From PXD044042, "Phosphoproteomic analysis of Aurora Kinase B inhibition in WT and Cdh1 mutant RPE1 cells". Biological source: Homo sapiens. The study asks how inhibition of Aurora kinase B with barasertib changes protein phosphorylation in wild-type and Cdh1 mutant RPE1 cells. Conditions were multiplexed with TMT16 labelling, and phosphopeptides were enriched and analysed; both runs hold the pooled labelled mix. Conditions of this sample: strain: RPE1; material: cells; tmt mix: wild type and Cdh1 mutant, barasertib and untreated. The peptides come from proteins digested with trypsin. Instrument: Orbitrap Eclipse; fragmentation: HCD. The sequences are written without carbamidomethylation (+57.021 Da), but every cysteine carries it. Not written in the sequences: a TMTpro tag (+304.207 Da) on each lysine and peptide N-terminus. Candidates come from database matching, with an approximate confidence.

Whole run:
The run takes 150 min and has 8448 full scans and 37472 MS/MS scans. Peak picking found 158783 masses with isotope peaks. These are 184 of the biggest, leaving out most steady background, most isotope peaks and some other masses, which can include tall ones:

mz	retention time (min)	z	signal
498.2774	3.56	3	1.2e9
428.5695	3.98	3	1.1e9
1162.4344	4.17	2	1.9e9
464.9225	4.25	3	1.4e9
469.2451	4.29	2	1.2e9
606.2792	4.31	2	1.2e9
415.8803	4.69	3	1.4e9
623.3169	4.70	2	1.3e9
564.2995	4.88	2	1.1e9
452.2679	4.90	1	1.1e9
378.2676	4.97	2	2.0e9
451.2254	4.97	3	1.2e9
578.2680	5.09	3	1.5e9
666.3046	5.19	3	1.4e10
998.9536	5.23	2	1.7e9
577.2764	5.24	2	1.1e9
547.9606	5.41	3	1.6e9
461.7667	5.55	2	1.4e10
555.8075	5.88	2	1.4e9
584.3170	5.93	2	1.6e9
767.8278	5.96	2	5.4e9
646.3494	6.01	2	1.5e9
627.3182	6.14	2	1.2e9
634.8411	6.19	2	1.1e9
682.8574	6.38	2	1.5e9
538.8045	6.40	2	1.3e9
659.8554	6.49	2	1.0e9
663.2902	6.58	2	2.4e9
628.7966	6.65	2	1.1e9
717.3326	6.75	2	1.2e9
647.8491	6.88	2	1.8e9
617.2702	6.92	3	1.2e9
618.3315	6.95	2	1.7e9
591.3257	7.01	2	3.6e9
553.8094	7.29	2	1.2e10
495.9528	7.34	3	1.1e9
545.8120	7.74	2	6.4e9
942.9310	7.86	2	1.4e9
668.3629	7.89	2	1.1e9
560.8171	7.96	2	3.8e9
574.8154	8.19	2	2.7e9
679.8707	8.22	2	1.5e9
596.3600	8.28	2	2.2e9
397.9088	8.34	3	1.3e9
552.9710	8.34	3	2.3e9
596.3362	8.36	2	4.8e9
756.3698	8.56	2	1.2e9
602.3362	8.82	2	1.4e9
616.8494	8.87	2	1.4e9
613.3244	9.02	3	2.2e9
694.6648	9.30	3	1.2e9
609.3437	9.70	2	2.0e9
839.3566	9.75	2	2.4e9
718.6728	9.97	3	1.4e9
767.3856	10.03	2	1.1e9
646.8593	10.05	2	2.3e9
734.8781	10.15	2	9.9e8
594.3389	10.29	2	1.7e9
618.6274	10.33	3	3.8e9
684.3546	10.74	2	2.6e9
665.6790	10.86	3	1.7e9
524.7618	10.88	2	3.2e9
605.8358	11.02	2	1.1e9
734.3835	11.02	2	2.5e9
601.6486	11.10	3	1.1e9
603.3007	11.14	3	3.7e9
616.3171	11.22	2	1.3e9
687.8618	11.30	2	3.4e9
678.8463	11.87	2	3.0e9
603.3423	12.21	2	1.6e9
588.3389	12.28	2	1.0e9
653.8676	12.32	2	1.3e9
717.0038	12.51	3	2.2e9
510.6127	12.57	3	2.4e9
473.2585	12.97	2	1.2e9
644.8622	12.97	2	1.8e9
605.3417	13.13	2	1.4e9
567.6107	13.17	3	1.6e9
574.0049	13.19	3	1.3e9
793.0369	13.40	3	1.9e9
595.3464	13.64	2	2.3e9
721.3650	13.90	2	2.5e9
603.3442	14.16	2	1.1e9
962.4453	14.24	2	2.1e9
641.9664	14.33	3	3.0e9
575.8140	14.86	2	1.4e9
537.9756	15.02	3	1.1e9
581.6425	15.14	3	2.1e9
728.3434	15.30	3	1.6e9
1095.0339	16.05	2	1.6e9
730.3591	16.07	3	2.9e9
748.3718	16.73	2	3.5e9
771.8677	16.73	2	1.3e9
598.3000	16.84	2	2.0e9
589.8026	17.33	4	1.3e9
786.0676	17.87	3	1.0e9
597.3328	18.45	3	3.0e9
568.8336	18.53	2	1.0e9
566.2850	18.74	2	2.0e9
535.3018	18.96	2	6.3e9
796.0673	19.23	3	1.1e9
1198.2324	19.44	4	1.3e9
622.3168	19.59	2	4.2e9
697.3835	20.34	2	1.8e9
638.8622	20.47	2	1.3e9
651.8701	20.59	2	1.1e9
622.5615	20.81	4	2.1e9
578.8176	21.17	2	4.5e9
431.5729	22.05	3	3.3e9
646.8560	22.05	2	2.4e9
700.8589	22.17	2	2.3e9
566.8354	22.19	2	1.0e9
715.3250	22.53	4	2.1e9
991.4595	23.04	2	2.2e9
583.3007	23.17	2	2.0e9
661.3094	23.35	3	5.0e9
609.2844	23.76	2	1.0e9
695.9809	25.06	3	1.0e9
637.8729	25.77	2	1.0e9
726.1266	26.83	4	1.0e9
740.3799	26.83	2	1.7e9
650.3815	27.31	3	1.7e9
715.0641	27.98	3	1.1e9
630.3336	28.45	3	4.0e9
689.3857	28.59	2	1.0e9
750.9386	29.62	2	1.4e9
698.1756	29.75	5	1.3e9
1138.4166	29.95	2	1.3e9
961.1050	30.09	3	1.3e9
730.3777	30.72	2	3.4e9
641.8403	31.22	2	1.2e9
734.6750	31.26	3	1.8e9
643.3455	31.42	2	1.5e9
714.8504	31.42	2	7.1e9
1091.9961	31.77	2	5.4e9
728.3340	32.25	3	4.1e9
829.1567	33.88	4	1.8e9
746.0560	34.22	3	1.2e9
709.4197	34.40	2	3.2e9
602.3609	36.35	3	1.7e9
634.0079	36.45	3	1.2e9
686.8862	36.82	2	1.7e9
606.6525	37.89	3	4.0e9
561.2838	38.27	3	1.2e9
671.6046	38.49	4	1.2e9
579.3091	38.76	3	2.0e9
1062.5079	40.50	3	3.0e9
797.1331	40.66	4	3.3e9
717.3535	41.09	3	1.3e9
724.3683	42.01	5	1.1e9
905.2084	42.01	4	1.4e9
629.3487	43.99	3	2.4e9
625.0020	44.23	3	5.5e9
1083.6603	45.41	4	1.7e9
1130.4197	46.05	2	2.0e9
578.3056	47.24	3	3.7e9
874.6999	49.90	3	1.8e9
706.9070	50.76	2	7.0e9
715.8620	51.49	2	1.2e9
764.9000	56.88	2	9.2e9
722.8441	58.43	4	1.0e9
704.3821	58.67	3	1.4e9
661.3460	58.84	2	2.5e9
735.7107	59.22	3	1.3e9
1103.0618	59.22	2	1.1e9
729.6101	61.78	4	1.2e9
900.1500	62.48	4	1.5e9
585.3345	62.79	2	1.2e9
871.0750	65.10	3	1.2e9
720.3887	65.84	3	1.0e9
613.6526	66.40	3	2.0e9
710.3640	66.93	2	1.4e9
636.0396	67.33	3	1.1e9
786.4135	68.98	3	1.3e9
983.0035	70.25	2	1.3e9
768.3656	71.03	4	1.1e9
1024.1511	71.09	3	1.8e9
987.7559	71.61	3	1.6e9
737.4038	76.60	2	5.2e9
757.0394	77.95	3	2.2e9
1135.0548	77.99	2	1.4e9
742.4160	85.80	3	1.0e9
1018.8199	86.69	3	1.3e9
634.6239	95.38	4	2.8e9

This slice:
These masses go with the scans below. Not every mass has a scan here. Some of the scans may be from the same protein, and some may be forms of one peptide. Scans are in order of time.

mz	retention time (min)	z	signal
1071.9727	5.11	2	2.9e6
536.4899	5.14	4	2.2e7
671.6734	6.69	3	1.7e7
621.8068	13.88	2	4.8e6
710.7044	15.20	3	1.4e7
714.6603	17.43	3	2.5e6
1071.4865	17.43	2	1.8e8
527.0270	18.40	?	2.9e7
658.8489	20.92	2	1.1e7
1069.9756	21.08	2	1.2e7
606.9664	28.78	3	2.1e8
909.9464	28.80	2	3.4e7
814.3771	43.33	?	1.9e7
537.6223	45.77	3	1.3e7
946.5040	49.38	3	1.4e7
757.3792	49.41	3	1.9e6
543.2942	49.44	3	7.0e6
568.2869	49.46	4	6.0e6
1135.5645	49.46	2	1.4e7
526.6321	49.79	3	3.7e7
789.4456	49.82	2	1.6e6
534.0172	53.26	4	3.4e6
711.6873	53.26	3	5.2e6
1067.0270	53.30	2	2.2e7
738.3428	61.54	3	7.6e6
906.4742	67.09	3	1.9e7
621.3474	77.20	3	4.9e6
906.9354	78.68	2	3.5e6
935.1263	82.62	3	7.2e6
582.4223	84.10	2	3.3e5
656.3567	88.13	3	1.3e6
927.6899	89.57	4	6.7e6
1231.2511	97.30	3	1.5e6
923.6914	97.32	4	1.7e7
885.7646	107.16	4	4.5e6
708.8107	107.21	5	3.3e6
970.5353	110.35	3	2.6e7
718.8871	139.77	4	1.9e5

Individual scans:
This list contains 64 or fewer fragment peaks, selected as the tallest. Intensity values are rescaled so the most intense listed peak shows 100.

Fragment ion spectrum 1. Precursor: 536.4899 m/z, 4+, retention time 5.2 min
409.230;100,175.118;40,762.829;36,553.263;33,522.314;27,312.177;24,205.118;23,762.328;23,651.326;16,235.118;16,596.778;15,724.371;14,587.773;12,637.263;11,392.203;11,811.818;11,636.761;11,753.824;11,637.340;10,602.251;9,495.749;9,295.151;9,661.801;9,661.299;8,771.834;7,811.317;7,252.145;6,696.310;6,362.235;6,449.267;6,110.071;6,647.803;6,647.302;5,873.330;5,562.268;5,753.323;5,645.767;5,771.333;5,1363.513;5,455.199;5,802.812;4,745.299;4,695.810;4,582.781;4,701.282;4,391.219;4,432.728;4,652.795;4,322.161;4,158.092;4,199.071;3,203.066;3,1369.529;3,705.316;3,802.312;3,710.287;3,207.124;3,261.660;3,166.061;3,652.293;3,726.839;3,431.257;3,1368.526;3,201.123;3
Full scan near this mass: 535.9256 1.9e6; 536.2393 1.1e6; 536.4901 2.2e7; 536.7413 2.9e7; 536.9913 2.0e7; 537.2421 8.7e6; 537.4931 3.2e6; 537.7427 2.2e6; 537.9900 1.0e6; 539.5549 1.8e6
Proposed sequence: GSSDGRGS(ph)DSESDLPHR - very likely
Protein: LIM and calponin homology domains-containing protein 1 (LIMCH1, Q9UPQ0)
Marked peaks: H immonium at 110.071; y1-17 at 158.092; y1 at 175.118; SD internal at 203.066; y3^2 at 205.118; PH-28 internal at 207.124; PH internal at 235.118; y4^2 at 261.660; y2-17 at 295.151; y2 at 312.177; b1 at 362.235; y3-18 at 391.219; y3-17 at 392.203; y3 at 409.230; b2-18 at 431.257; b6^2 at 432.728; b2 at 449.267; b8-98^2 at 495.749; y4 at 522.314; b9-98^2 at 553.263; b10-98^2 at 596.778; b9^2 at 602.251; b10-18^2 at 636.761; b10-18^2 isotope at 637.263; y5 at 637.340; b10^2 at 645.767; b4 at 651.326; b11-98^2 at 661.299; b11-98^2 isotope at 661.801; b11-18^2 at 701.282; b11^2 at 710.287; y6 at 724.371; b13-98^2 at 762.328; b13-98^2 isotope at 762.829; b13-18^2 at 802.312; b13-18^2 isotope at 802.812; b13^2 at 811.317; b13^2 isotope at 811.818

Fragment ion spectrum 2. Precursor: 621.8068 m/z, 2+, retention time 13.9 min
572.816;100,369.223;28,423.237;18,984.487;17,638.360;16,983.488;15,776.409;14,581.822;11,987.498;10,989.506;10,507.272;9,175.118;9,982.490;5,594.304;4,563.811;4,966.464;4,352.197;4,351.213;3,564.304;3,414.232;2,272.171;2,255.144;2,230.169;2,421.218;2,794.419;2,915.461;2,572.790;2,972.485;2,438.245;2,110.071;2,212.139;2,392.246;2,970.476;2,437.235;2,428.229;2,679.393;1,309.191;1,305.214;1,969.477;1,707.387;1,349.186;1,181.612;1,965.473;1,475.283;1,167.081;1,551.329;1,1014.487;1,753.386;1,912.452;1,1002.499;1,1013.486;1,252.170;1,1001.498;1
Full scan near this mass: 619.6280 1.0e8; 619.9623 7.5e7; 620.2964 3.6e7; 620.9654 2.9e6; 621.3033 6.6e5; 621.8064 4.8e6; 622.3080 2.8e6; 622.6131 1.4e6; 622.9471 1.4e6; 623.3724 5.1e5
Proposed sequence: SDSLS(ph)PPR - near certain
Protein: LIM and calponin homology domains-containing protein 1 (LIMCH1, Q9UPQ0)
Marked peaks: y1 at 175.118; y2-17 at 255.144; y2 at 272.171; cleaved tag at 305.214; y3-18 at 351.213; y3-17 at 352.197; y3 at 369.223; b1 at 392.246; y4-98 at 438.245; b2 at 507.272; y5-98 at 551.329; prec-98^2 at 572.816; b3 at 594.304; y6-98 at 638.360; a4 at 679.393; b4 at 707.387; y7-98 at 753.386; b5-98 at 776.409

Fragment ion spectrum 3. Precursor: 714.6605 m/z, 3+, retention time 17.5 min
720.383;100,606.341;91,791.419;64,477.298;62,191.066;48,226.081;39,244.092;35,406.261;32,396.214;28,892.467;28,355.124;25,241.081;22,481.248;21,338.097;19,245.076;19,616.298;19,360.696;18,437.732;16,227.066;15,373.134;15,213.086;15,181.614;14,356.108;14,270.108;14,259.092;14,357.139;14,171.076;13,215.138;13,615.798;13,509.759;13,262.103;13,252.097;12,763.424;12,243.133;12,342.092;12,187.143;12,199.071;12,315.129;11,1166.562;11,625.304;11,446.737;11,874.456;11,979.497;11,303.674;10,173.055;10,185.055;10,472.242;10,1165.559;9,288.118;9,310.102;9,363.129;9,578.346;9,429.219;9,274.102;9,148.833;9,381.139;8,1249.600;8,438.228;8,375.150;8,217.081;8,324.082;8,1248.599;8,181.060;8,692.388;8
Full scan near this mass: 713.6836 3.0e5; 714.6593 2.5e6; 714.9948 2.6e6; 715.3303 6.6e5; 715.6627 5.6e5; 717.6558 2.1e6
Proposed sequence: TAENATSGETLEENEAGD - near certain
Protein: Proliferation-associated protein 2G4 (PA2G4, Q9UQ80)
Marked peaks: y2-18 at 173.055; TL-28 internal at 187.143; y2 at 191.066; TL internal at 215.138; EE-18 internal at 241.081; LE internal at 243.133; y3-18 at 244.092; EE internal at 259.092; y3 at 262.103; GET-18 internal at 270.108; SGE internal at 274.102; GET internal at 288.118; AEN internal at 315.129; y4-18 at 373.134; TSGE internal at 375.150; b1 at 406.261; b2 at 477.298; a3 at 578.346; b3 at 606.341; a4 at 692.388; b4 at 720.383; a5 at 763.424; b5 at 791.419; b6-18 at 874.456; b6 at 892.467; b7 at 979.497; b9 at 1165.559; b9 isotope at 1166.562; b10-18 at 1248.599; b10-18 isotope at 1249.600

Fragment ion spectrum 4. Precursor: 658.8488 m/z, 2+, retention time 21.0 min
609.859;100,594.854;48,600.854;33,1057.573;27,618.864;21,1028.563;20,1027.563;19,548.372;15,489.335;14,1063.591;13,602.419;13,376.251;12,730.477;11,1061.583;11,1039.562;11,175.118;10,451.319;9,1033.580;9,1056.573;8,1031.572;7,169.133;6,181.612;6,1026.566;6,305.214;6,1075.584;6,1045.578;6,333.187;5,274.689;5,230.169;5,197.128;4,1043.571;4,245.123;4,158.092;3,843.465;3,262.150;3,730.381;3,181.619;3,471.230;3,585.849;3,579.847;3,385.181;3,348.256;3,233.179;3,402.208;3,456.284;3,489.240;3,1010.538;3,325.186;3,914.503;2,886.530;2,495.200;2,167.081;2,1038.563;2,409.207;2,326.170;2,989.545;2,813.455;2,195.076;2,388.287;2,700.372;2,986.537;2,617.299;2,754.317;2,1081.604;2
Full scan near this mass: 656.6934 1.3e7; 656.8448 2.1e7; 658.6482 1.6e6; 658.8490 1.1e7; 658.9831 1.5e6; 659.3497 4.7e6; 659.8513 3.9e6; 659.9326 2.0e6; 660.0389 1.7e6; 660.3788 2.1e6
Proposed sequence: ALLQSS(ph)ASR - very likely; alternatively ALLQS(ph)SASR - long shot
Localization is not certain.
Protein: Proliferation-associated protein 2G4 (PA2G4, Q9UQ80)
Marked peaks under the best match: y1-17 at 158.092; y1 at 175.118; y2-17 at 245.123; y2 at 262.150; cleaved tag at 305.214; y3 at 333.187; a1 at 348.256; b1 at 376.251; y4-98 at 402.208; y8^2 at 471.230; y5-98 at 489.240; b2 at 489.335; b3 at 602.419; prec-98^2 at 609.859; y6-98 at 617.299; y7-98 at 730.381; b4 at 730.477; y8-98 at 843.465; b6-98 at 886.530

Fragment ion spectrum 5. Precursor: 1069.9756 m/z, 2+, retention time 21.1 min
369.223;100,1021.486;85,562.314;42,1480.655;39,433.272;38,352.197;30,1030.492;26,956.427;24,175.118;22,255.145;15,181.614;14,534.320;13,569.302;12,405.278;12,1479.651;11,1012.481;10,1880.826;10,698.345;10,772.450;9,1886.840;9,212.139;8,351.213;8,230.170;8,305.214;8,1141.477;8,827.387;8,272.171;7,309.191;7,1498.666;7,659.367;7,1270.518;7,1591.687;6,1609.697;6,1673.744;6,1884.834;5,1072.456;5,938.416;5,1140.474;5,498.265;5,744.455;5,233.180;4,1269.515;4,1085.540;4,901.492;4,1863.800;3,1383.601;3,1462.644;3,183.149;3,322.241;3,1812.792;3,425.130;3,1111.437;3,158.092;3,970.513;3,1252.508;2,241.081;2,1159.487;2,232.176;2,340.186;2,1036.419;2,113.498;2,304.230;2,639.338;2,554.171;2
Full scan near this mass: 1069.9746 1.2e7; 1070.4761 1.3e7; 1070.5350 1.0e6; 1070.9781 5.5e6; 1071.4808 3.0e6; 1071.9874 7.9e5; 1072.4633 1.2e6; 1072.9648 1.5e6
Proposed sequence: QEPIES(ph)DEEEAEPPR - near certain
Protein: Histone deacetylase 4 (HDAC4, P56524)
Marked peaks: y1-17 at 158.092; y1 at 175.118; y2-17 at 255.145; y2 at 272.171; cleaved tag at 305.214; EPI internal at 340.186; y3-18 at 351.213; y3-17 at 352.197; y3 at 369.223; a1 at 405.278; b1 at 433.272; y4 at 498.265; a2 at 534.320; b2 at 562.314; y5 at 569.302; b3 at 659.367; y6 at 698.345; a4 at 744.455; b4 at 772.450; y7 at 827.387; b5 at 901.492; y8-18 at 938.416; y8 at 956.427; b6-98 at 970.513; b7-98 at 1085.540; y10-98 at 1140.474; y11-98 at 1269.515; y13-98 at 1479.651

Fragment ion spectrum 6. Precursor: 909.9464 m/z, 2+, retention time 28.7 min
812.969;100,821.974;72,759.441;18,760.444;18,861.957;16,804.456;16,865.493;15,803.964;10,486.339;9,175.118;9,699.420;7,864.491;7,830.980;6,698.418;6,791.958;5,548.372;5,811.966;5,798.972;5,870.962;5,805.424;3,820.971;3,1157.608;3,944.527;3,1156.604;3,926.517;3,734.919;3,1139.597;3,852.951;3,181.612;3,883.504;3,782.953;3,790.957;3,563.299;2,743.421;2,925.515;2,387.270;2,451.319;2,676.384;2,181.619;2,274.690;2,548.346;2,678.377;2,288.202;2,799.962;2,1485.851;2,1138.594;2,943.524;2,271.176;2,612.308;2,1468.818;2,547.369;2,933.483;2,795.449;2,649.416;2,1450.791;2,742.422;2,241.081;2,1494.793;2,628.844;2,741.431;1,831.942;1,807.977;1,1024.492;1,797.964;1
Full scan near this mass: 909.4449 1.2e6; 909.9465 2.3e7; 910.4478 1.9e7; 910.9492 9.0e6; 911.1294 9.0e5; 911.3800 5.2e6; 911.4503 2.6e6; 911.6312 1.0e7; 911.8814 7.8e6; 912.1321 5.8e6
Proposed sequence: SRQT(ph)PS(ph)PDVVLR - very likely
Protein: LIM and calponin homology domains-containing protein 1 (LIMCH1, Q9UPQ0)
Marked peaks: y1 at 175.118; y2-17 at 271.176; y2 at 288.202; y3 at 387.270; y4 at 486.339; b2 at 548.346; y6 at 698.418; b4-98 at 759.441; y8-98 at 864.491

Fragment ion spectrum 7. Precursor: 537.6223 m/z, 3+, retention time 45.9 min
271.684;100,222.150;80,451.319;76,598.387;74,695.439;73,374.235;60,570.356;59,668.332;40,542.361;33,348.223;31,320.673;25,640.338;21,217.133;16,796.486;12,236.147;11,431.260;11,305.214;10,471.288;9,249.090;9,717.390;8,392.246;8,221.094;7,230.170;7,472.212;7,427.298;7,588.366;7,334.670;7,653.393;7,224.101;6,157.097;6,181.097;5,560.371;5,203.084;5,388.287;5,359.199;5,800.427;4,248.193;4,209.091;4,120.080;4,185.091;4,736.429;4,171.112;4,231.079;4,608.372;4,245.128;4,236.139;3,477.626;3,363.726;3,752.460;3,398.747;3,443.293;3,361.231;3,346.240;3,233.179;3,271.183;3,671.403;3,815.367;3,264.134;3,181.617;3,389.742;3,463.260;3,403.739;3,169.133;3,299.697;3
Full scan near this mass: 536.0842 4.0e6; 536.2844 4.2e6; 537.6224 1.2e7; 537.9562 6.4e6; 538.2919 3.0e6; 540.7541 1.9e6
Proposed sequence: S(ph)PVM(ox)TPFK - near certain
Protein: a variant or close relative of LIM and calponin homology domains-containing protein 1 (LIMCH1, Q9UPQ0)
Marked peaks: F immonium at 120.080; PF-28 internal at 217.133; M(ox)T-28 internal at 221.094; M(ox)T-18 internal at 231.079; PF internal at 245.128; M(ox)T internal at 249.090; y2^2 at 299.697; cleaved tag at 305.214; y3^2 at 348.223; y4-18^2 at 389.742; y4^2 at 398.747; y1 at 451.319; y5-18^2 at 463.260; b2-98 at 471.288; b1 at 472.212; b3-98 at 570.356; y2 at 598.387; a3 at 640.338; b3 at 668.332; y3 at 695.439; b4-98 at 717.390; y4 at 796.486; b4 at 815.367

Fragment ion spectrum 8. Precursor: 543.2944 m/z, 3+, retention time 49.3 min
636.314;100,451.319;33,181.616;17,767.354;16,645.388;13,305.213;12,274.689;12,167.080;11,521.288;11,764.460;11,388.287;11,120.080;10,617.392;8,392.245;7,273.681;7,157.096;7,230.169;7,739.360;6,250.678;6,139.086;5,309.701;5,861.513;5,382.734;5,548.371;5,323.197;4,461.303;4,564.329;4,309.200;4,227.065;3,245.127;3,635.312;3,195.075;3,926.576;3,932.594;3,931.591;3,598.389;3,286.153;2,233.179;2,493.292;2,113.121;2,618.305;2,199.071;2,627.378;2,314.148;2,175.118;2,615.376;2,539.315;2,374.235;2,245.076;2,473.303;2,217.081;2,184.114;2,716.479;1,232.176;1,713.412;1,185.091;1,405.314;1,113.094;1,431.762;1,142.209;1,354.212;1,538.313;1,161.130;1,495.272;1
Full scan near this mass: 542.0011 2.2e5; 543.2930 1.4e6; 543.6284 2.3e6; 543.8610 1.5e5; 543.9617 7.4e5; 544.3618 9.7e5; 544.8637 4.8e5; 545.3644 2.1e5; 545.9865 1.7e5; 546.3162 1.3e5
Proposed sequence: DTDDIESPK - very likely
Protein: LIM and calponin homology domains-containing protein 1 (LIMCH1, Q9UPQ0)
Marked peaks: SP-28 internal at 157.096; SP-18 internal at 167.080; SP internal at 185.091; TD-18 internal at 199.071; TD internal at 217.081; y2^2 at 274.689; cleaved tag at 305.213; y3-18^2 at 309.200; a1 at 392.245; y1 at 451.319; a2 at 493.292; b2 at 521.288; y2 at 548.371; y3-18 at 617.392; b3-18 at 618.305; b3 at 636.314

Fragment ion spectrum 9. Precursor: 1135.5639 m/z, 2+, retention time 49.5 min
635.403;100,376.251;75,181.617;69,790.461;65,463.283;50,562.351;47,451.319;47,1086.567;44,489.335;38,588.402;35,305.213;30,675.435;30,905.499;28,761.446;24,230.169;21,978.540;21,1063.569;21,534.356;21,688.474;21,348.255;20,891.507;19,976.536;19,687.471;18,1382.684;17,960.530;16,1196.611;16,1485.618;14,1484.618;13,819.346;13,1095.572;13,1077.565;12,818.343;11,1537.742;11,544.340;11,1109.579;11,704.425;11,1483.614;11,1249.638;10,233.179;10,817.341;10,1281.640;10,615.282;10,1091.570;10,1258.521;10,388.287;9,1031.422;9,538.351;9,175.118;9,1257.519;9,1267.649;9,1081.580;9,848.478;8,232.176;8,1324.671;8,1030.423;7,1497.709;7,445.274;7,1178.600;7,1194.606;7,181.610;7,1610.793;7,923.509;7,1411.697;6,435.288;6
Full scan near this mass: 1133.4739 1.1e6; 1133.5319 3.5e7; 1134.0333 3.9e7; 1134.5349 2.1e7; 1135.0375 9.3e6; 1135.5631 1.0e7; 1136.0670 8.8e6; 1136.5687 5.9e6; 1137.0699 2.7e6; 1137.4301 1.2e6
Proposed sequence: ASVLDTSMSAGSGS(ph)PSK - near certain
Protein: LIM and calponin homology domains-containing protein 1 (LIMCH1, Q9UPQ0)
Marked peaks: cleaved tag at 305.213; a1 at 348.255; b1 at 376.251; a2 at 435.288; b2-18 at 445.274; y1 at 451.319; b2 at 463.283; a3 at 534.356; y2 at 538.351; b3-18 at 544.340; b3 at 562.351; y3 at 635.403; b4 at 675.435; y4-98 at 704.425; y5-98 at 761.446; b5 at 790.461; y6-98 at 848.478; b6 at 891.507; y7-98 at 905.499; b7-18 at 960.530; y8-98 at 976.536; b7 at 978.540; y9-98 at 1063.569; a8 at 1081.580; prec-98^2 at 1086.567; b8-18 at 1091.570; b8 at 1109.579; b9-18 at 1178.600; y10-98 at 1194.606; b9 at 1196.611; b10-18 at 1249.638; b10 at 1267.649; y11-98 at 1281.640; b11 at 1324.671; y12-98 at 1382.684; b12 at 1411.697; y13-98 at 1497.709; b14-98 at 1537.742; y14-98 at 1610.793

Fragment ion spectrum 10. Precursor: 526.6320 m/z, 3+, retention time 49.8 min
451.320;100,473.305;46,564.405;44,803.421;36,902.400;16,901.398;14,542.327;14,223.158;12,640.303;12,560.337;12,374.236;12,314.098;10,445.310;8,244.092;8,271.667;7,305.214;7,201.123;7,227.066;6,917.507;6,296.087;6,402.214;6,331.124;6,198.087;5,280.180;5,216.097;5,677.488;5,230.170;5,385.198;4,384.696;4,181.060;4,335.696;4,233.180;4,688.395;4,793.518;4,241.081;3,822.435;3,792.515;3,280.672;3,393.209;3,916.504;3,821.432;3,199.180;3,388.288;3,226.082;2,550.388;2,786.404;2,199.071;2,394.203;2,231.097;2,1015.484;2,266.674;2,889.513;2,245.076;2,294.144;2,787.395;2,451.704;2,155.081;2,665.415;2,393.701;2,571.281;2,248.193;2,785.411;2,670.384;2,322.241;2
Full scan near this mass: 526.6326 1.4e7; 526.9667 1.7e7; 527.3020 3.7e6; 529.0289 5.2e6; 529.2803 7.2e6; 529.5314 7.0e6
Proposed sequence: S(ph)VSQDLIK - near certain
Protein: LIM and calponin homology domains-containing protein 1 (LIMCH1, Q9UPQ0)
Marked peaks: SQ-18 internal at 198.087; SQ internal at 216.097; QD internal at 244.092; cleaved tag at 305.214; SQD internal at 331.124; y1 at 451.320; b2-98 at 473.305; b3-98 at 560.337; y2 at 564.405; b2 at 571.281; b3-18 at 640.303; y3 at 677.488; b4-98 at 688.395; y4 at 792.515; b5-98 at 803.421; b5 at 901.398; b5 isotope at 902.400; b6-98 at 916.504

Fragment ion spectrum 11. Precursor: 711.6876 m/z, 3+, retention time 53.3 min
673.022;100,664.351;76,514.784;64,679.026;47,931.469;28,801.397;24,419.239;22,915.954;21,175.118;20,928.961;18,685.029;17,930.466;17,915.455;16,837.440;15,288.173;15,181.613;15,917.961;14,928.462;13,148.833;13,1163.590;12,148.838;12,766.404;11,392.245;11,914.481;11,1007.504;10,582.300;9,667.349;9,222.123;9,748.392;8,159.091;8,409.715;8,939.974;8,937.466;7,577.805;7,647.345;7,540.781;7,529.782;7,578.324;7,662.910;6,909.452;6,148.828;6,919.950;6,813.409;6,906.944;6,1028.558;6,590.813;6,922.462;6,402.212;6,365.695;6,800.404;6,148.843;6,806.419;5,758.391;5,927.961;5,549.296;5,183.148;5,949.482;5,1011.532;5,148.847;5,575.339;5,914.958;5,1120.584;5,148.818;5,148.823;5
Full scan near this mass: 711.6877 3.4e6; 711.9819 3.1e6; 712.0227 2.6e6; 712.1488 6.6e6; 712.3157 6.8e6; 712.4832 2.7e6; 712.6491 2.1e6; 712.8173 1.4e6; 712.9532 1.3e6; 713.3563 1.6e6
Proposed sequence: SWSTATS(ph)PLGGERPFR - near certain
Protein: LIM and calponin homology domains-containing protein 1 (LIMCH1, Q9UPQ0)
Marked peaks: W immonium at 159.091; y1 at 175.118; y4^2 at 288.173; b1 at 392.245; y3-17 at 402.212; y7^2 at 409.715; y3 at 419.239; y9^2 at 514.784; y10-98^2 at 549.296; y4 at 575.339; b2 at 578.324; b3-18 at 647.345; prec-98^3 at 679.026; b4-18 at 748.392; b4 at 766.404; y7-17 at 801.397; b5 at 837.440; y8-17 at 914.481; b7-98 at 1007.504; y9-17 at 1011.532; y9 at 1028.558

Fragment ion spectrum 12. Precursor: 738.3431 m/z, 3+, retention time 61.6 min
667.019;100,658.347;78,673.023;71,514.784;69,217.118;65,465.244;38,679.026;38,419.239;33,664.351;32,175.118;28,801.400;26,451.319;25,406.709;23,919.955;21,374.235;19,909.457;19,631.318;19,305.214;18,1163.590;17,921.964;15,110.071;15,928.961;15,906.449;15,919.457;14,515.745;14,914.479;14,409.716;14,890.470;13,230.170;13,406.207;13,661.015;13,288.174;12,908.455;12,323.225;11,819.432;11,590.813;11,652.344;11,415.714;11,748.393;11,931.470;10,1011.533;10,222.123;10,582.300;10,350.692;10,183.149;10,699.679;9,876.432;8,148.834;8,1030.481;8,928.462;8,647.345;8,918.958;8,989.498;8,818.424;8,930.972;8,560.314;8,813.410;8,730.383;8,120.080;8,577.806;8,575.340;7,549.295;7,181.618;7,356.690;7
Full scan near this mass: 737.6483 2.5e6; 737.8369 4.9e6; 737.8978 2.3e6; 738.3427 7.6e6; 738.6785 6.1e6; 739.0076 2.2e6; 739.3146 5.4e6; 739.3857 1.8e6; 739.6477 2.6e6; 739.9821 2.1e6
Compared with scan 11, the neutral mass is about 79.97 Da heavier. Shared peaks include scan 11's y1, y3, y4, y4^2, y7^2 and y9^2.
Proposed sequence: S(ph)WSTATS(ph)PLGGERPFR - likely; alternatively SWS(ph)TATS(ph)PLGGERPFR - long shot; alternatively SWST(ph)ATS(ph)PLGGERPFR - long shot
Localization is not certain.
Protein: LIM and calponin homology domains-containing protein 1 (LIMCH1, Q9UPQ0)
Marked peaks under the best match: F immonium at 120.080; y1 at 175.118; y4^2 at 288.174; cleaved tag at 305.214; y7^2 at 409.716; y3 at 419.239; y9^2 at 514.784; y10-98^2 at 549.295; b2-98 at 560.314; y4 at 575.340; b3-98 at 647.345; b4-98 at 748.393; y7-17 at 801.400; y7 at 818.424; b5-98 at 819.432; y8-17 at 914.479; y9-17 at 1011.533

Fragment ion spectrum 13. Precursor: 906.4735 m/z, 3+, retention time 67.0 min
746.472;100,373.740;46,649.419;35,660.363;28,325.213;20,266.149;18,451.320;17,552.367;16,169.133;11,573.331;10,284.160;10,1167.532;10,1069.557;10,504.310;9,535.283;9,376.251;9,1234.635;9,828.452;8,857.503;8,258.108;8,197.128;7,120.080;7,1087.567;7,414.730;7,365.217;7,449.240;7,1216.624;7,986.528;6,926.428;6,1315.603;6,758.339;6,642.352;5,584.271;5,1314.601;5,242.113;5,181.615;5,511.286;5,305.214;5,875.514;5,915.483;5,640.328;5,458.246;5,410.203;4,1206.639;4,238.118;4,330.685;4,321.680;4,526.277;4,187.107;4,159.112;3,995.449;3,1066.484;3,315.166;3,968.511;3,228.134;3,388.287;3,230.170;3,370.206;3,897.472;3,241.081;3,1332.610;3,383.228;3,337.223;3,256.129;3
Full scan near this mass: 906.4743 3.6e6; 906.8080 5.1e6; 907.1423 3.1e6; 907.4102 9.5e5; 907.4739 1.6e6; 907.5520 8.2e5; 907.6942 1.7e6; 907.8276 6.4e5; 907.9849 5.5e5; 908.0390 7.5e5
Proposed sequence: AQS(ph)SPASATFPVSVQEPPTK - toss-up; alternatively AQSS(ph)PASATFPVSVQEPPTK - toss-up
Localization is not certain.
Protein: Histone deacetylase 4 (HDAC4, P56524)
Marked peaks under the best match: F immonium at 120.080; VS-28 internal at 159.112; PV-28 internal at 169.133; VS internal at 187.107; PV internal at 197.128; VQ internal at 228.134; SPA-18 internal at 238.118; SPA internal at 256.129; QE internal at 258.108; PVS-18 internal at 266.149; PVS internal at 284.160; cleaved tag at 305.214; SVQ internal at 315.166; y3^2 at 325.213; y4^2 at 373.740; b1 at 376.251; PVSV internal at 383.228; y1 at 451.320; b2 at 504.310; PVSVQ internal at 511.286; y2 at 552.367; b3-98 at 573.331; PVSVQE internal at 640.328; y3 at 649.419; b4-98 at 660.363; y4 at 746.472; b4 at 758.339; b6-98 at 828.452; y5-18 at 857.503; y5 at 875.514; b7-98 at 915.483; b6 at 926.428; b8-98 at 986.528; b7-18 at 995.449; b8-18 at 1066.484; b9-98 at 1087.567; b9-18 at 1167.532; b10-98 at 1234.635; b10-18 at 1314.601; b10-18 isotope at 1315.603; b10 at 1332.610

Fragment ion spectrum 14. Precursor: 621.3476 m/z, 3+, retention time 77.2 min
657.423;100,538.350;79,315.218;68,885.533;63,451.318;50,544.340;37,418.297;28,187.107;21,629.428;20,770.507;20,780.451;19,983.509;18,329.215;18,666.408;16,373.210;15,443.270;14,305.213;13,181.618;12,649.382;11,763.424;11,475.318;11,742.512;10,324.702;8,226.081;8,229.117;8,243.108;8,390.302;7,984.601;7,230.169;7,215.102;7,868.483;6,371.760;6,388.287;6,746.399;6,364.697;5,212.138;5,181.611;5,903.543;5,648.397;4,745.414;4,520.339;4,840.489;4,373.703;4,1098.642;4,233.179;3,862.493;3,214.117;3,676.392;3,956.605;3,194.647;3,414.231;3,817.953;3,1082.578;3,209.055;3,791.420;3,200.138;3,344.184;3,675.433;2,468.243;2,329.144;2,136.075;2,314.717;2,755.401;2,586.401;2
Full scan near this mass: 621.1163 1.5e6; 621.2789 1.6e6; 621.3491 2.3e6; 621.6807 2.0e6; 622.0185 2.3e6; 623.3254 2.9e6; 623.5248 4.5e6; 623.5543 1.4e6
Proposed sequence: IGS(ph)LIDVNQSK - near certain
Protein: Protein mago nashi homolog 2 (MAGOHB, Q96A72) (or a close relative)
Marked peaks: DV-28 internal at 187.107; VN internal at 214.117; DV internal at 215.102; ID internal at 229.117; NQ internal at 243.108; cleaved tag at 305.213; y3-18^2 at 324.702; DVN internal at 329.144; a1 at 390.302; b1 at 418.297; y1 at 451.318; b2 at 475.318; y2-18 at 520.339; y2 at 538.350; b3-98 at 544.340; y3-18 at 648.397; y3-17 at 649.382; b4-98 at 657.423; y3 at 666.408; b4 at 755.401; y4-17 at 763.424; b5-98 at 770.507; y4 at 780.451; a5 at 840.489; y5-17 at 862.493; b5 at 868.483; b6-98 at 885.533; b6 at 983.509; b7-98 at 984.601; b7 at 1082.578; b8-98 at 1098.642

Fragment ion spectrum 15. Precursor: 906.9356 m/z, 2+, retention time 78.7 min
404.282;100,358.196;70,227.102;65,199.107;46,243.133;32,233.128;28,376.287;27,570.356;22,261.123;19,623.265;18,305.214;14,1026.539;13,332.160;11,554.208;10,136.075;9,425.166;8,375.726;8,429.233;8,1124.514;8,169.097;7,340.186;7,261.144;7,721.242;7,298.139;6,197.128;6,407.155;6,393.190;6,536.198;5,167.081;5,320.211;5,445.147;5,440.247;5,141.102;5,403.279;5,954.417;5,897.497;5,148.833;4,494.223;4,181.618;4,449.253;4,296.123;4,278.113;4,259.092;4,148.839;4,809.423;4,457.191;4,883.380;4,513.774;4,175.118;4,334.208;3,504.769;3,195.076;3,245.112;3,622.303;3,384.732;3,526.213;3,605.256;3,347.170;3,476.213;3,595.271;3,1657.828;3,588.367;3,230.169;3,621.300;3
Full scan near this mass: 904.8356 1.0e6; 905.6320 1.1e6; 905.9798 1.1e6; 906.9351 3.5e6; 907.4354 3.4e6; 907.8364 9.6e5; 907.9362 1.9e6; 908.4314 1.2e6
Proposed sequence: VPS(ph)PTEEPYAPEL - likely; alternatively VPSPT(ph)EEPYAPEL - long shot
Localization is not certain.
Protein: Molybdate-anion transporter (MFSD5, Q6N075)
Marked peaks under the best match: Y immonium at 136.075; AP-28 internal at 141.102; AP internal at 169.097; PT internal at 199.107; EP internal at 227.102; PY-28 internal at 233.128; y2-18 at 243.133; EE internal at 259.092; PY internal at 261.123; y2 at 261.144; APE internal at 298.139; cleaved tag at 305.214; PYA internal at 332.160; y3-18 at 340.186; y3 at 358.196; a1 at 376.287; b1 at 404.282; y4 at 429.233; PTEE internal at 457.191; b3-98 at 570.356; PS(ph)PTEE internal at 721.242; b6-98 at 897.497; b7-98 at 1026.539; b7 at 1124.514

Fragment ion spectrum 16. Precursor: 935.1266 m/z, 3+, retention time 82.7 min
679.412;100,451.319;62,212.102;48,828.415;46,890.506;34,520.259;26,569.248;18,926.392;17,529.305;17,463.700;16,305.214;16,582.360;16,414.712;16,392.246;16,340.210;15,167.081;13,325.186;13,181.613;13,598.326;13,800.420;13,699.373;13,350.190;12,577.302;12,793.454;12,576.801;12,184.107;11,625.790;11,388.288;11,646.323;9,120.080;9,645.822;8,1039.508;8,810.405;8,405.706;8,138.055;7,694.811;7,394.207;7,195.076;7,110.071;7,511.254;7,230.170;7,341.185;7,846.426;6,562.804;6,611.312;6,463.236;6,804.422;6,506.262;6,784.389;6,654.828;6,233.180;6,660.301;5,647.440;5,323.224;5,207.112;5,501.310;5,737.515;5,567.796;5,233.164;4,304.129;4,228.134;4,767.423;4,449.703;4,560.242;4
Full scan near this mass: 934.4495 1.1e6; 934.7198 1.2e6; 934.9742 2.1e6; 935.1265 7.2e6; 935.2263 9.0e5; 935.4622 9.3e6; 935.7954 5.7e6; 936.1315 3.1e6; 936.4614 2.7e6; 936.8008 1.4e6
Proposed sequence: SHS(ph)TEPNLSSFLNDPNPMK - very likely; alternatively SHST(ph)EPNLSSFLNDPNPMK - long shot
Localization is not certain.
Protein: LIM and calponin homology domains-containing protein 1 (LIMCH1, Q9UPQ0)
Marked peaks under the best match: H immonium at 110.071; F immonium at 120.080; PN-28 internal at 184.107; PN internal at 212.102; NL internal at 228.134; cleaved tag at 305.214; PNL internal at 325.186; y3^2 at 340.210; b4-98^2 at 350.190; b1 at 392.246; b5-98^2 at 414.712; y1 at 451.319; b6-98^2 at 463.236; b5^2 at 463.700; a2 at 501.310; b7-98^2 at 520.259; b2 at 529.305; b7-18^2 at 560.242; b7^2 at 569.248; b8-98^2 at 576.801; b8-98^2 isotope at 577.302; y2 at 582.360; b3-98 at 598.326; b8^2 at 625.790; PNLSSF internal at 646.323; b9-18^2 at 660.301; y3 at 679.412; b4-98 at 699.373; y4 at 793.454; b5-98 at 828.415; y5 at 890.506; b5 at 926.392; b7-98 at 1039.508

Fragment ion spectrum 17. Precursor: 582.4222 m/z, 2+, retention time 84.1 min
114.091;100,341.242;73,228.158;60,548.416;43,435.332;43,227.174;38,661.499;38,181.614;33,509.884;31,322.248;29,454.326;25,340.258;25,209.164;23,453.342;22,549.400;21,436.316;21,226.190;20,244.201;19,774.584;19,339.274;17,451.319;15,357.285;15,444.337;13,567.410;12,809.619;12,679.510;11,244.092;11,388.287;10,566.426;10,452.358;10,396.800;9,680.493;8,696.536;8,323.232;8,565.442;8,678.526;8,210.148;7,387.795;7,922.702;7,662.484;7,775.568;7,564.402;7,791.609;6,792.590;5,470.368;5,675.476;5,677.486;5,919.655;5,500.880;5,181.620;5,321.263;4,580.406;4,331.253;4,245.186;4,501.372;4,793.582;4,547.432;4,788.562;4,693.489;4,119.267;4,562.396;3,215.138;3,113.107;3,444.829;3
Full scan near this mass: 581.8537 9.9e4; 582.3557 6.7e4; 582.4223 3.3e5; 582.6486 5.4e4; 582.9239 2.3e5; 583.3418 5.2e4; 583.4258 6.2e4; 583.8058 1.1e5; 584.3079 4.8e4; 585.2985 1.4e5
Proposed sequence: no peptide assigned

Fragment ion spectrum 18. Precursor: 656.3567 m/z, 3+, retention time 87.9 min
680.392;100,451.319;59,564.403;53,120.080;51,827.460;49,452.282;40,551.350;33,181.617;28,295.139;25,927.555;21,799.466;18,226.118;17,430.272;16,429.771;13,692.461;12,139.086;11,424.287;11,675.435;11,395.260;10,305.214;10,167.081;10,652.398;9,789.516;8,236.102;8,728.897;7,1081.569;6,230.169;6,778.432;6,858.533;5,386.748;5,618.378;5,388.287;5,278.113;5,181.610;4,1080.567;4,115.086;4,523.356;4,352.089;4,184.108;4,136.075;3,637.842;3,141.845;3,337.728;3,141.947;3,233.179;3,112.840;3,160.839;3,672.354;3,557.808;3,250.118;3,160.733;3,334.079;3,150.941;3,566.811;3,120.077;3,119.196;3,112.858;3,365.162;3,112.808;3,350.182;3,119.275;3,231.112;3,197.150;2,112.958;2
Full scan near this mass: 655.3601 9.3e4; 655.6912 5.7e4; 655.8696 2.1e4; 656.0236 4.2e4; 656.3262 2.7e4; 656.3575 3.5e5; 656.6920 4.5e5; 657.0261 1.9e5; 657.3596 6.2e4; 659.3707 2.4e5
Proposed sequence: FVEFPSS(ph)PQLK - very likely
Protein: LIM and calponin homology domains-containing protein 1 (LIMCH1, Q9UPQ0)
Marked peaks: F immonium at 120.080; PQ internal at 226.118; cleaved tag at 305.214; PSS(ph)-18 internal at 334.079; PSS(ph) internal at 352.089; y4-17^2 at 386.748; y4^2 at 395.260; a1 at 424.287; y5-98^2 at 429.771; y1 at 451.319; b1 at 452.282; a2 at 523.356; b2 at 551.350; y2 at 564.403; a3 at 652.398; y3-17 at 675.435; b3 at 680.392; y3 at 692.461; y4 at 789.516; a4 at 799.466; b4 at 827.460; y5-98 at 858.533; b7-98 at 1080.567

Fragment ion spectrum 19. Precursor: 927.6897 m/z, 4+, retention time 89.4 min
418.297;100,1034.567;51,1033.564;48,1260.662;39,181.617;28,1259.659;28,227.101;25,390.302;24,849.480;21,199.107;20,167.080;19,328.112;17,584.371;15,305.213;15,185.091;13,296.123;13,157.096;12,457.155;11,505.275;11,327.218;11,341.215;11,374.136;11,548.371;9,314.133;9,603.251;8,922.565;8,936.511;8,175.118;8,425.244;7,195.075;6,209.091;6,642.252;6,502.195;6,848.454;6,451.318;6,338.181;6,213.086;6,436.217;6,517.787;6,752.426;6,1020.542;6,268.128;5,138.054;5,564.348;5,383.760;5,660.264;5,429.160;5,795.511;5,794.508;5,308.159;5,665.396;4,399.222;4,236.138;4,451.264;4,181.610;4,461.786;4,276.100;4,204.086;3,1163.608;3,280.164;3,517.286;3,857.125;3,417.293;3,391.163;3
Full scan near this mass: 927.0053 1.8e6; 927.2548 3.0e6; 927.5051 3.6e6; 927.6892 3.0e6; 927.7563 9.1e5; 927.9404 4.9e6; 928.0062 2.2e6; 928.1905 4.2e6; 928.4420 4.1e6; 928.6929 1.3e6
Proposed sequence: IPS(ph)PLQPEM(ox)QGTPDDEPSEPEPSPSTLIYR - very likely
Protein: Protein lin-37 homolog (LIN37, Q96GY3)
Marked peaks: y1 at 175.118; TPD-18 internal at 296.123; cleaved tag at 305.213; TPD internal at 314.133; PDD internal at 328.112; y2 at 338.181; PEM(ox) internal at 374.136; a1 at 390.302; PSTL internal at 399.222; b1 at 418.297; y7^2 at 425.244; TPDD internal at 429.160; y3 at 451.264; PDDE internal at 457.155; QPEM(ox) internal at 502.195; y9^2 at 517.286; y4 at 564.348; b3-98 at 584.371; PS(ph)PLQ internal at 603.251; PEM(ox)QGT internal at 660.264; y5 at 665.396; y6 at 752.426; b5-98 at 794.508; b5-98 isotope at 795.511; y7 at 849.480; b6-98 at 922.565; y8 at 936.511; b6 at 1020.542; y9 at 1033.564; y9 isotope at 1034.567; y11 at 1259.659; y11 isotope at 1260.662

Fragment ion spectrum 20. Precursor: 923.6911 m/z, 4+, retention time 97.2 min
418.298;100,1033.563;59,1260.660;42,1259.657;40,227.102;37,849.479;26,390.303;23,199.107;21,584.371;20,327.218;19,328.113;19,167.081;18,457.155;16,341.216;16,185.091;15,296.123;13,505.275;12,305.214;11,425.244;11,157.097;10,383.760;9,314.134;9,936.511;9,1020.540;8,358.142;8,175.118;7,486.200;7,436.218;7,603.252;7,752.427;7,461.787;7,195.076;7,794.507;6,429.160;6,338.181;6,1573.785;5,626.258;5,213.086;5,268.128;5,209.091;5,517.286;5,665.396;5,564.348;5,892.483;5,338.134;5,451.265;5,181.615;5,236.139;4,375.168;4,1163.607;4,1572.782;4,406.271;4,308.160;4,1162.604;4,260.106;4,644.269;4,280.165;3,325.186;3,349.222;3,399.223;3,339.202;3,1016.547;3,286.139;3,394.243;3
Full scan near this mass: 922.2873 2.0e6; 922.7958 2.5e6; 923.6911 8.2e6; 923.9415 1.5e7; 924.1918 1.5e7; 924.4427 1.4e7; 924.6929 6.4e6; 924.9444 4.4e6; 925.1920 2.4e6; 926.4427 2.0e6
Compared with scan 19, this peptide measures about 15.99 Da lighter. The peaks in common include scan 19's y5, y6, y7, y7^2, y8, y9, y9^2 and y11.
Proposed sequence: IPS(ph)PLQPEMQGTPDDEPSEPEPSPSTLIYR - near certain
Protein: Protein lin-37 homolog (LIN37, Q96GY3)
Marked peaks: PS-28 internal at 157.097; PS-18 internal at 167.081; y1 at 175.118; PS internal at 185.091; TP internal at 199.107; PE-18 internal at 209.091; PD internal at 213.086; PE internal at 227.102; MQ internal at 260.106; PST-18 internal at 268.128; PST internal at 286.139; TPD-18 internal at 296.123; cleaved tag at 305.214; TPD internal at 314.134; PDD internal at 328.113; y2 at 338.181; PLQ internal at 339.202; PEM internal at 358.142; a1 at 390.303; PSTL internal at 399.223; b1 at 418.298; y7^2 at 425.244; TPDD internal at 429.160; y3 at 451.265; PDDE internal at 457.155; QPEM internal at 486.200; y9^2 at 517.286; y4 at 564.348; b3-98 at 584.371; PS(ph)PLQ internal at 603.252; PEMQGT internal at 644.269; y5 at 665.396; y6 at 752.427; b5-98 at 794.507; y7 at 849.479; b5 at 892.483; y8 at 936.511; y9-17 at 1016.547; b6 at 1020.540; y9 at 1033.563; y10 at 1162.604; y10 isotope at 1163.607; y11 at 1259.657; y11 isotope at 1260.660; y14 at 1572.782; y14 isotope at 1573.785

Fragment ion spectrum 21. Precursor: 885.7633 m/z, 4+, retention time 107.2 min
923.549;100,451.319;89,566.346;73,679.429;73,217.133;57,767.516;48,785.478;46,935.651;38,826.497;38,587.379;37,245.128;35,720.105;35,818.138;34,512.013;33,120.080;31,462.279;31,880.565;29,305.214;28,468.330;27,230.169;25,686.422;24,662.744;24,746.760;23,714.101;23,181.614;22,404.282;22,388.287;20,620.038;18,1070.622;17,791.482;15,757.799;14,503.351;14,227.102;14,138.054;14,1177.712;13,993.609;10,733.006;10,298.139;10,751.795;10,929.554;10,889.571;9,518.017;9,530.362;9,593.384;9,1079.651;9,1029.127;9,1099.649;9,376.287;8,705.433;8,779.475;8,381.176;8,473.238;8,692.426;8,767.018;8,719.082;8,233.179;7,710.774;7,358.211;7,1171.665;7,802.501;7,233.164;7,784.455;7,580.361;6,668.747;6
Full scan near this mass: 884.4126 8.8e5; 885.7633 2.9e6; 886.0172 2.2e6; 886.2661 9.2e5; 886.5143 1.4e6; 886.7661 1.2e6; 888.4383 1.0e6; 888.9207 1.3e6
Proposed sequence: VVKPKS(ph)PEPEATLTFPFLDK - near certain
Protein: LIM and calponin homology domains-containing protein 1 (LIMCH1, Q9UPQ0)
Marked peaks: F immonium at 120.080; FP-28 internal at 217.133; PE internal at 227.102; FP internal at 245.128; PEA internal at 298.139; cleaved tag at 305.214; PFL internal at 358.211; a1 at 376.287; b1 at 404.282; y1 at 451.319; y5^2 at 462.279; b3^2 at 468.330; PFLD internal at 473.238; b2 at 503.351; KP internal at 530.362; y2 at 566.346; b8^3 at 620.038; y3 at 679.429; b11^3 at 719.082; b5^2 at 733.006; b6-98^2 at 767.516; y4 at 826.497; b8-98^2 at 880.565; y5 at 923.549; b8^2 at 929.554; b3 at 935.651; b10-98^2 at 993.609; b11-98^2 at 1029.127; y6 at 1070.622; b12-98^2 at 1079.651; y7 at 1171.665

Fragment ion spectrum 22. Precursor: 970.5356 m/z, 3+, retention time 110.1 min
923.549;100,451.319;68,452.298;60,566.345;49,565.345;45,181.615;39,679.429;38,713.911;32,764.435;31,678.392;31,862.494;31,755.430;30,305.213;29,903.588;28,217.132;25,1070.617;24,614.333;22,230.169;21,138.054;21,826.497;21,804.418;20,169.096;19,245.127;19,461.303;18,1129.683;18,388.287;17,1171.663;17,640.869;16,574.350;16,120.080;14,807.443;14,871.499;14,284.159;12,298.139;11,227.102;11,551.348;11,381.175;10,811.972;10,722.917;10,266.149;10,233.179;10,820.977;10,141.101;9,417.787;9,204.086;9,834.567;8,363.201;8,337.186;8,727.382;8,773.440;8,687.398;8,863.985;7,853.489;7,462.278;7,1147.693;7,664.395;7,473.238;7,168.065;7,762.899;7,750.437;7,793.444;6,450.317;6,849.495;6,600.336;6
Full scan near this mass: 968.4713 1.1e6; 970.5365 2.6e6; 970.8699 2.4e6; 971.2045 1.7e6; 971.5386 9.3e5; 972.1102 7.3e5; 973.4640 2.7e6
Against scan 21, the neutral mass is about 630.44 Da lighter. Recurring here: that scan's y1, y2, y3, y4, y5, y5^2, y6 and y7. Shifted by that mass, divided by the ion's charge: that scan's b5^2 to 417.787 (b2^2 here), b8^2 to 614.333 (b5^2 here).
Proposed sequence: PKS(ph)PEPEATLTFPFLDK - near certain
Protein: LIM and calponin homology domains-containing protein 1 (LIMCH1, Q9UPQ0)
Marked peaks: F immonium at 120.080; FP-28 internal at 217.132; PE internal at 227.102; FP internal at 245.127; PEA internal at 298.139; cleaved tag at 305.213; b2^2 at 417.787; y1 at 451.319; b3-98^2 at 452.298; y5^2 at 462.278; PFLD internal at 473.238; b5-98^2 at 565.345; y2 at 566.345; b5^2 at 614.333; b7-98^2 at 678.392; y3 at 679.429; b8-98^2 at 713.911; b7^2 at 727.382; b8^2 at 762.899; b9-98^2 at 764.435; y11^2 at 793.444; b9-18^2 at 804.418; b10-98^2 at 820.977; y4 at 826.497; b2 at 834.567; b11-98^2 at 871.499; b3-98 at 903.588; y5 at 923.549; y6 at 1070.617; b5-98 at 1129.683; y7 at 1171.663

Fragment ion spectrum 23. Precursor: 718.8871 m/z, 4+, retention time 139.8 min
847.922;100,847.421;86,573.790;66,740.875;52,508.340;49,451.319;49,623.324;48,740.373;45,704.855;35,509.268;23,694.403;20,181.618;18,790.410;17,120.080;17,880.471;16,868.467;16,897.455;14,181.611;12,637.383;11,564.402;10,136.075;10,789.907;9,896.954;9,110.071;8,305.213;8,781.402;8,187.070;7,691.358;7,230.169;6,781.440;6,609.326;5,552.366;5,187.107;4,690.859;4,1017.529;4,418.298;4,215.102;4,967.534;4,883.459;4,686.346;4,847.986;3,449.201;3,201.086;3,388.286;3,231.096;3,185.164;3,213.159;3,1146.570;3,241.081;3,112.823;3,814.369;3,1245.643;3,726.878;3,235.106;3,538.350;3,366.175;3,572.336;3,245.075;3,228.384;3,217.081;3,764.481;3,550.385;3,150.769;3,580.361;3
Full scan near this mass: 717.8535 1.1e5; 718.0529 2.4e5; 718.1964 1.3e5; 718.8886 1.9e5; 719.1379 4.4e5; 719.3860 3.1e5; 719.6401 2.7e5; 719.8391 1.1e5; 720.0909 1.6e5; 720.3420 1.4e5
Proposed sequence: AEFEVHEVYAVDVLVSSGEGK - near certain
Protein: Proliferation-associated protein 2G4 (PA2G4, Q9UQ80)
Marked peaks: H immonium at 110.071; F immonium at 120.080; Y immonium at 136.075; VL-28 internal at 185.164; GE internal at 187.070; VS internal at 187.107; VL internal at 213.159; VD internal at 215.102; YA internal at 235.106; cleaved tag at 305.213; EVH internal at 366.175; YAVD internal at 449.201; y1 at 451.319; y2 at 508.340; b6^2 at 509.268; b7^2 at 573.790; b8^2 at 623.324; y3 at 637.383; y4 at 694.403; b9^2 at 704.855; b10^2 at 740.373; b10^2 isotope at 740.875; b4 at 781.402; y5 at 781.440; b11^2 at 789.907; b11^2 isotope at 790.410; b12^2 at 847.421; b12^2 isotope at 847.922; y6 at 868.467; b5 at 880.471; b13^2 at 896.954; b13^2 isotope at 897.455; y7 at 967.534; b6 at 1017.529; b7 at 1146.570; b8 at 1245.643

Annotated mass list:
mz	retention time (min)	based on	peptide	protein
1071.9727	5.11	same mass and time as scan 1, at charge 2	GSSDGRGS(ph)DSESDLPHR	LIMCH1
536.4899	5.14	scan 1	GSSDGRGS(ph)DSESDLPHR	LIMCH1
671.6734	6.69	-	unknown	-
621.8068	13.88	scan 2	SDSLS(ph)PPR	LIMCH1
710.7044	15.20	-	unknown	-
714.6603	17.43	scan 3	TAENATSGETLEENEAGD	PA2G4
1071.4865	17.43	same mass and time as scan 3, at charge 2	TAENATSGETLEENEAGD	PA2G4
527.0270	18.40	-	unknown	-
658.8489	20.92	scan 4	ALLQSS(ph)ASR (site uncertain)	PA2G4
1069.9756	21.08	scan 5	QEPIES(ph)DEEEAEPPR	HDAC4
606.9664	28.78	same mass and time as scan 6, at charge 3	SRQT(ph)PS(ph)PDVVLR	LIMCH1
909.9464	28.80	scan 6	SRQT(ph)PS(ph)PDVVLR	LIMCH1
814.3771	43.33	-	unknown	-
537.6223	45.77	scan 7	S(ph)PVM(ox)TPFK	a variant or close relative of LIMCH1
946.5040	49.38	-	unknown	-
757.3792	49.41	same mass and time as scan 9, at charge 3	ASVLDTSMSAGSGS(ph)PSK	LIMCH1
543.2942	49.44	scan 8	DTDDIESPK	LIMCH1
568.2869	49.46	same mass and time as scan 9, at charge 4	ASVLDTSMSAGSGS(ph)PSK	LIMCH1
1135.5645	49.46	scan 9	ASVLDTSMSAGSGS(ph)PSK	LIMCH1
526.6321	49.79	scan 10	S(ph)VSQDLIK	LIMCH1
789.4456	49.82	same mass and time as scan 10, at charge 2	S(ph)VSQDLIK	LIMCH1
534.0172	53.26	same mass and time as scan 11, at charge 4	SWSTATS(ph)PLGGERPFR	LIMCH1
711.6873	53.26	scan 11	SWSTATS(ph)PLGGERPFR	LIMCH1
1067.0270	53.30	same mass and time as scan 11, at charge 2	SWSTATS(ph)PLGGERPFR	LIMCH1
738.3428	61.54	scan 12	S(ph)WSTATS(ph)PLGGERPFR (site uncertain)	LIMCH1
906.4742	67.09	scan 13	AQS(ph)SPASATFPVSVQEPPTK (site uncertain)	HDAC4
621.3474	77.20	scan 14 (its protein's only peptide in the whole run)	IGS(ph)LIDVNQSK	MAGOHB (or a close relative) (rests on one peptide)
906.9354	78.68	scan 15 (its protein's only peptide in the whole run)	VPS(ph)PTEEPYAPEL (site uncertain)	MFSD5 (rests on one peptide)
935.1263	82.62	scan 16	SHS(ph)TEPNLSSFLNDPNPMK (site uncertain)	LIMCH1
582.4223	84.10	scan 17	unknown	-
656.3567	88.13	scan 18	FVEFPSS(ph)PQLK	LIMCH1
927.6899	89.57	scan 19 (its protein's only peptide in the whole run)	IPS(ph)PLQPEM(ox)QGTPDDEPSEPEPSPSTLIYR	LIN37 (rests on one peptide)
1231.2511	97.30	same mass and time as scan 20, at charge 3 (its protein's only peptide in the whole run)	IPS(ph)PLQPEMQGTPDDEPSEPEPSPSTLIYR	LIN37 (rests on one peptide)
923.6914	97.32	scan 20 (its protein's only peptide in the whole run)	IPS(ph)PLQPEMQGTPDDEPSEPEPSPSTLIYR	LIN37 (rests on one peptide)
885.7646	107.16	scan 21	VVKPKS(ph)PEPEATLTFPFLDK	LIMCH1
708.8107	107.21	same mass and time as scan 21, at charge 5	VVKPKS(ph)PEPEATLTFPFLDK	LIMCH1
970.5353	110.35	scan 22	PKS(ph)PEPEATLTFPFLDK	LIMCH1
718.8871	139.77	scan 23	AEFEVHEVYAVDVLVSSGEGK	PA2G4

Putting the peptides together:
- Scans 1, 2, 6, 7, 8, 9, 10, 11, 12, 16, 18, 21 and 22: 12 peptides of LIM and calponin homology domains-containing protein 1 (LIMCH1, Q9UPQ0) or of its close relatives.
- Scans 3, 4 and 23: 3 peptides of Proliferation-associated protein 2G4 (PA2G4, Q9UQ80). These scans cover residues 216-236, 356-364 and 377-394 of its 394 residues.
- Scans 5 and 13: 2 peptides of Histone deacetylase 4 (HDAC4, P56524). These scans cover residues 560-574 and 630-649 of its 1084 residues.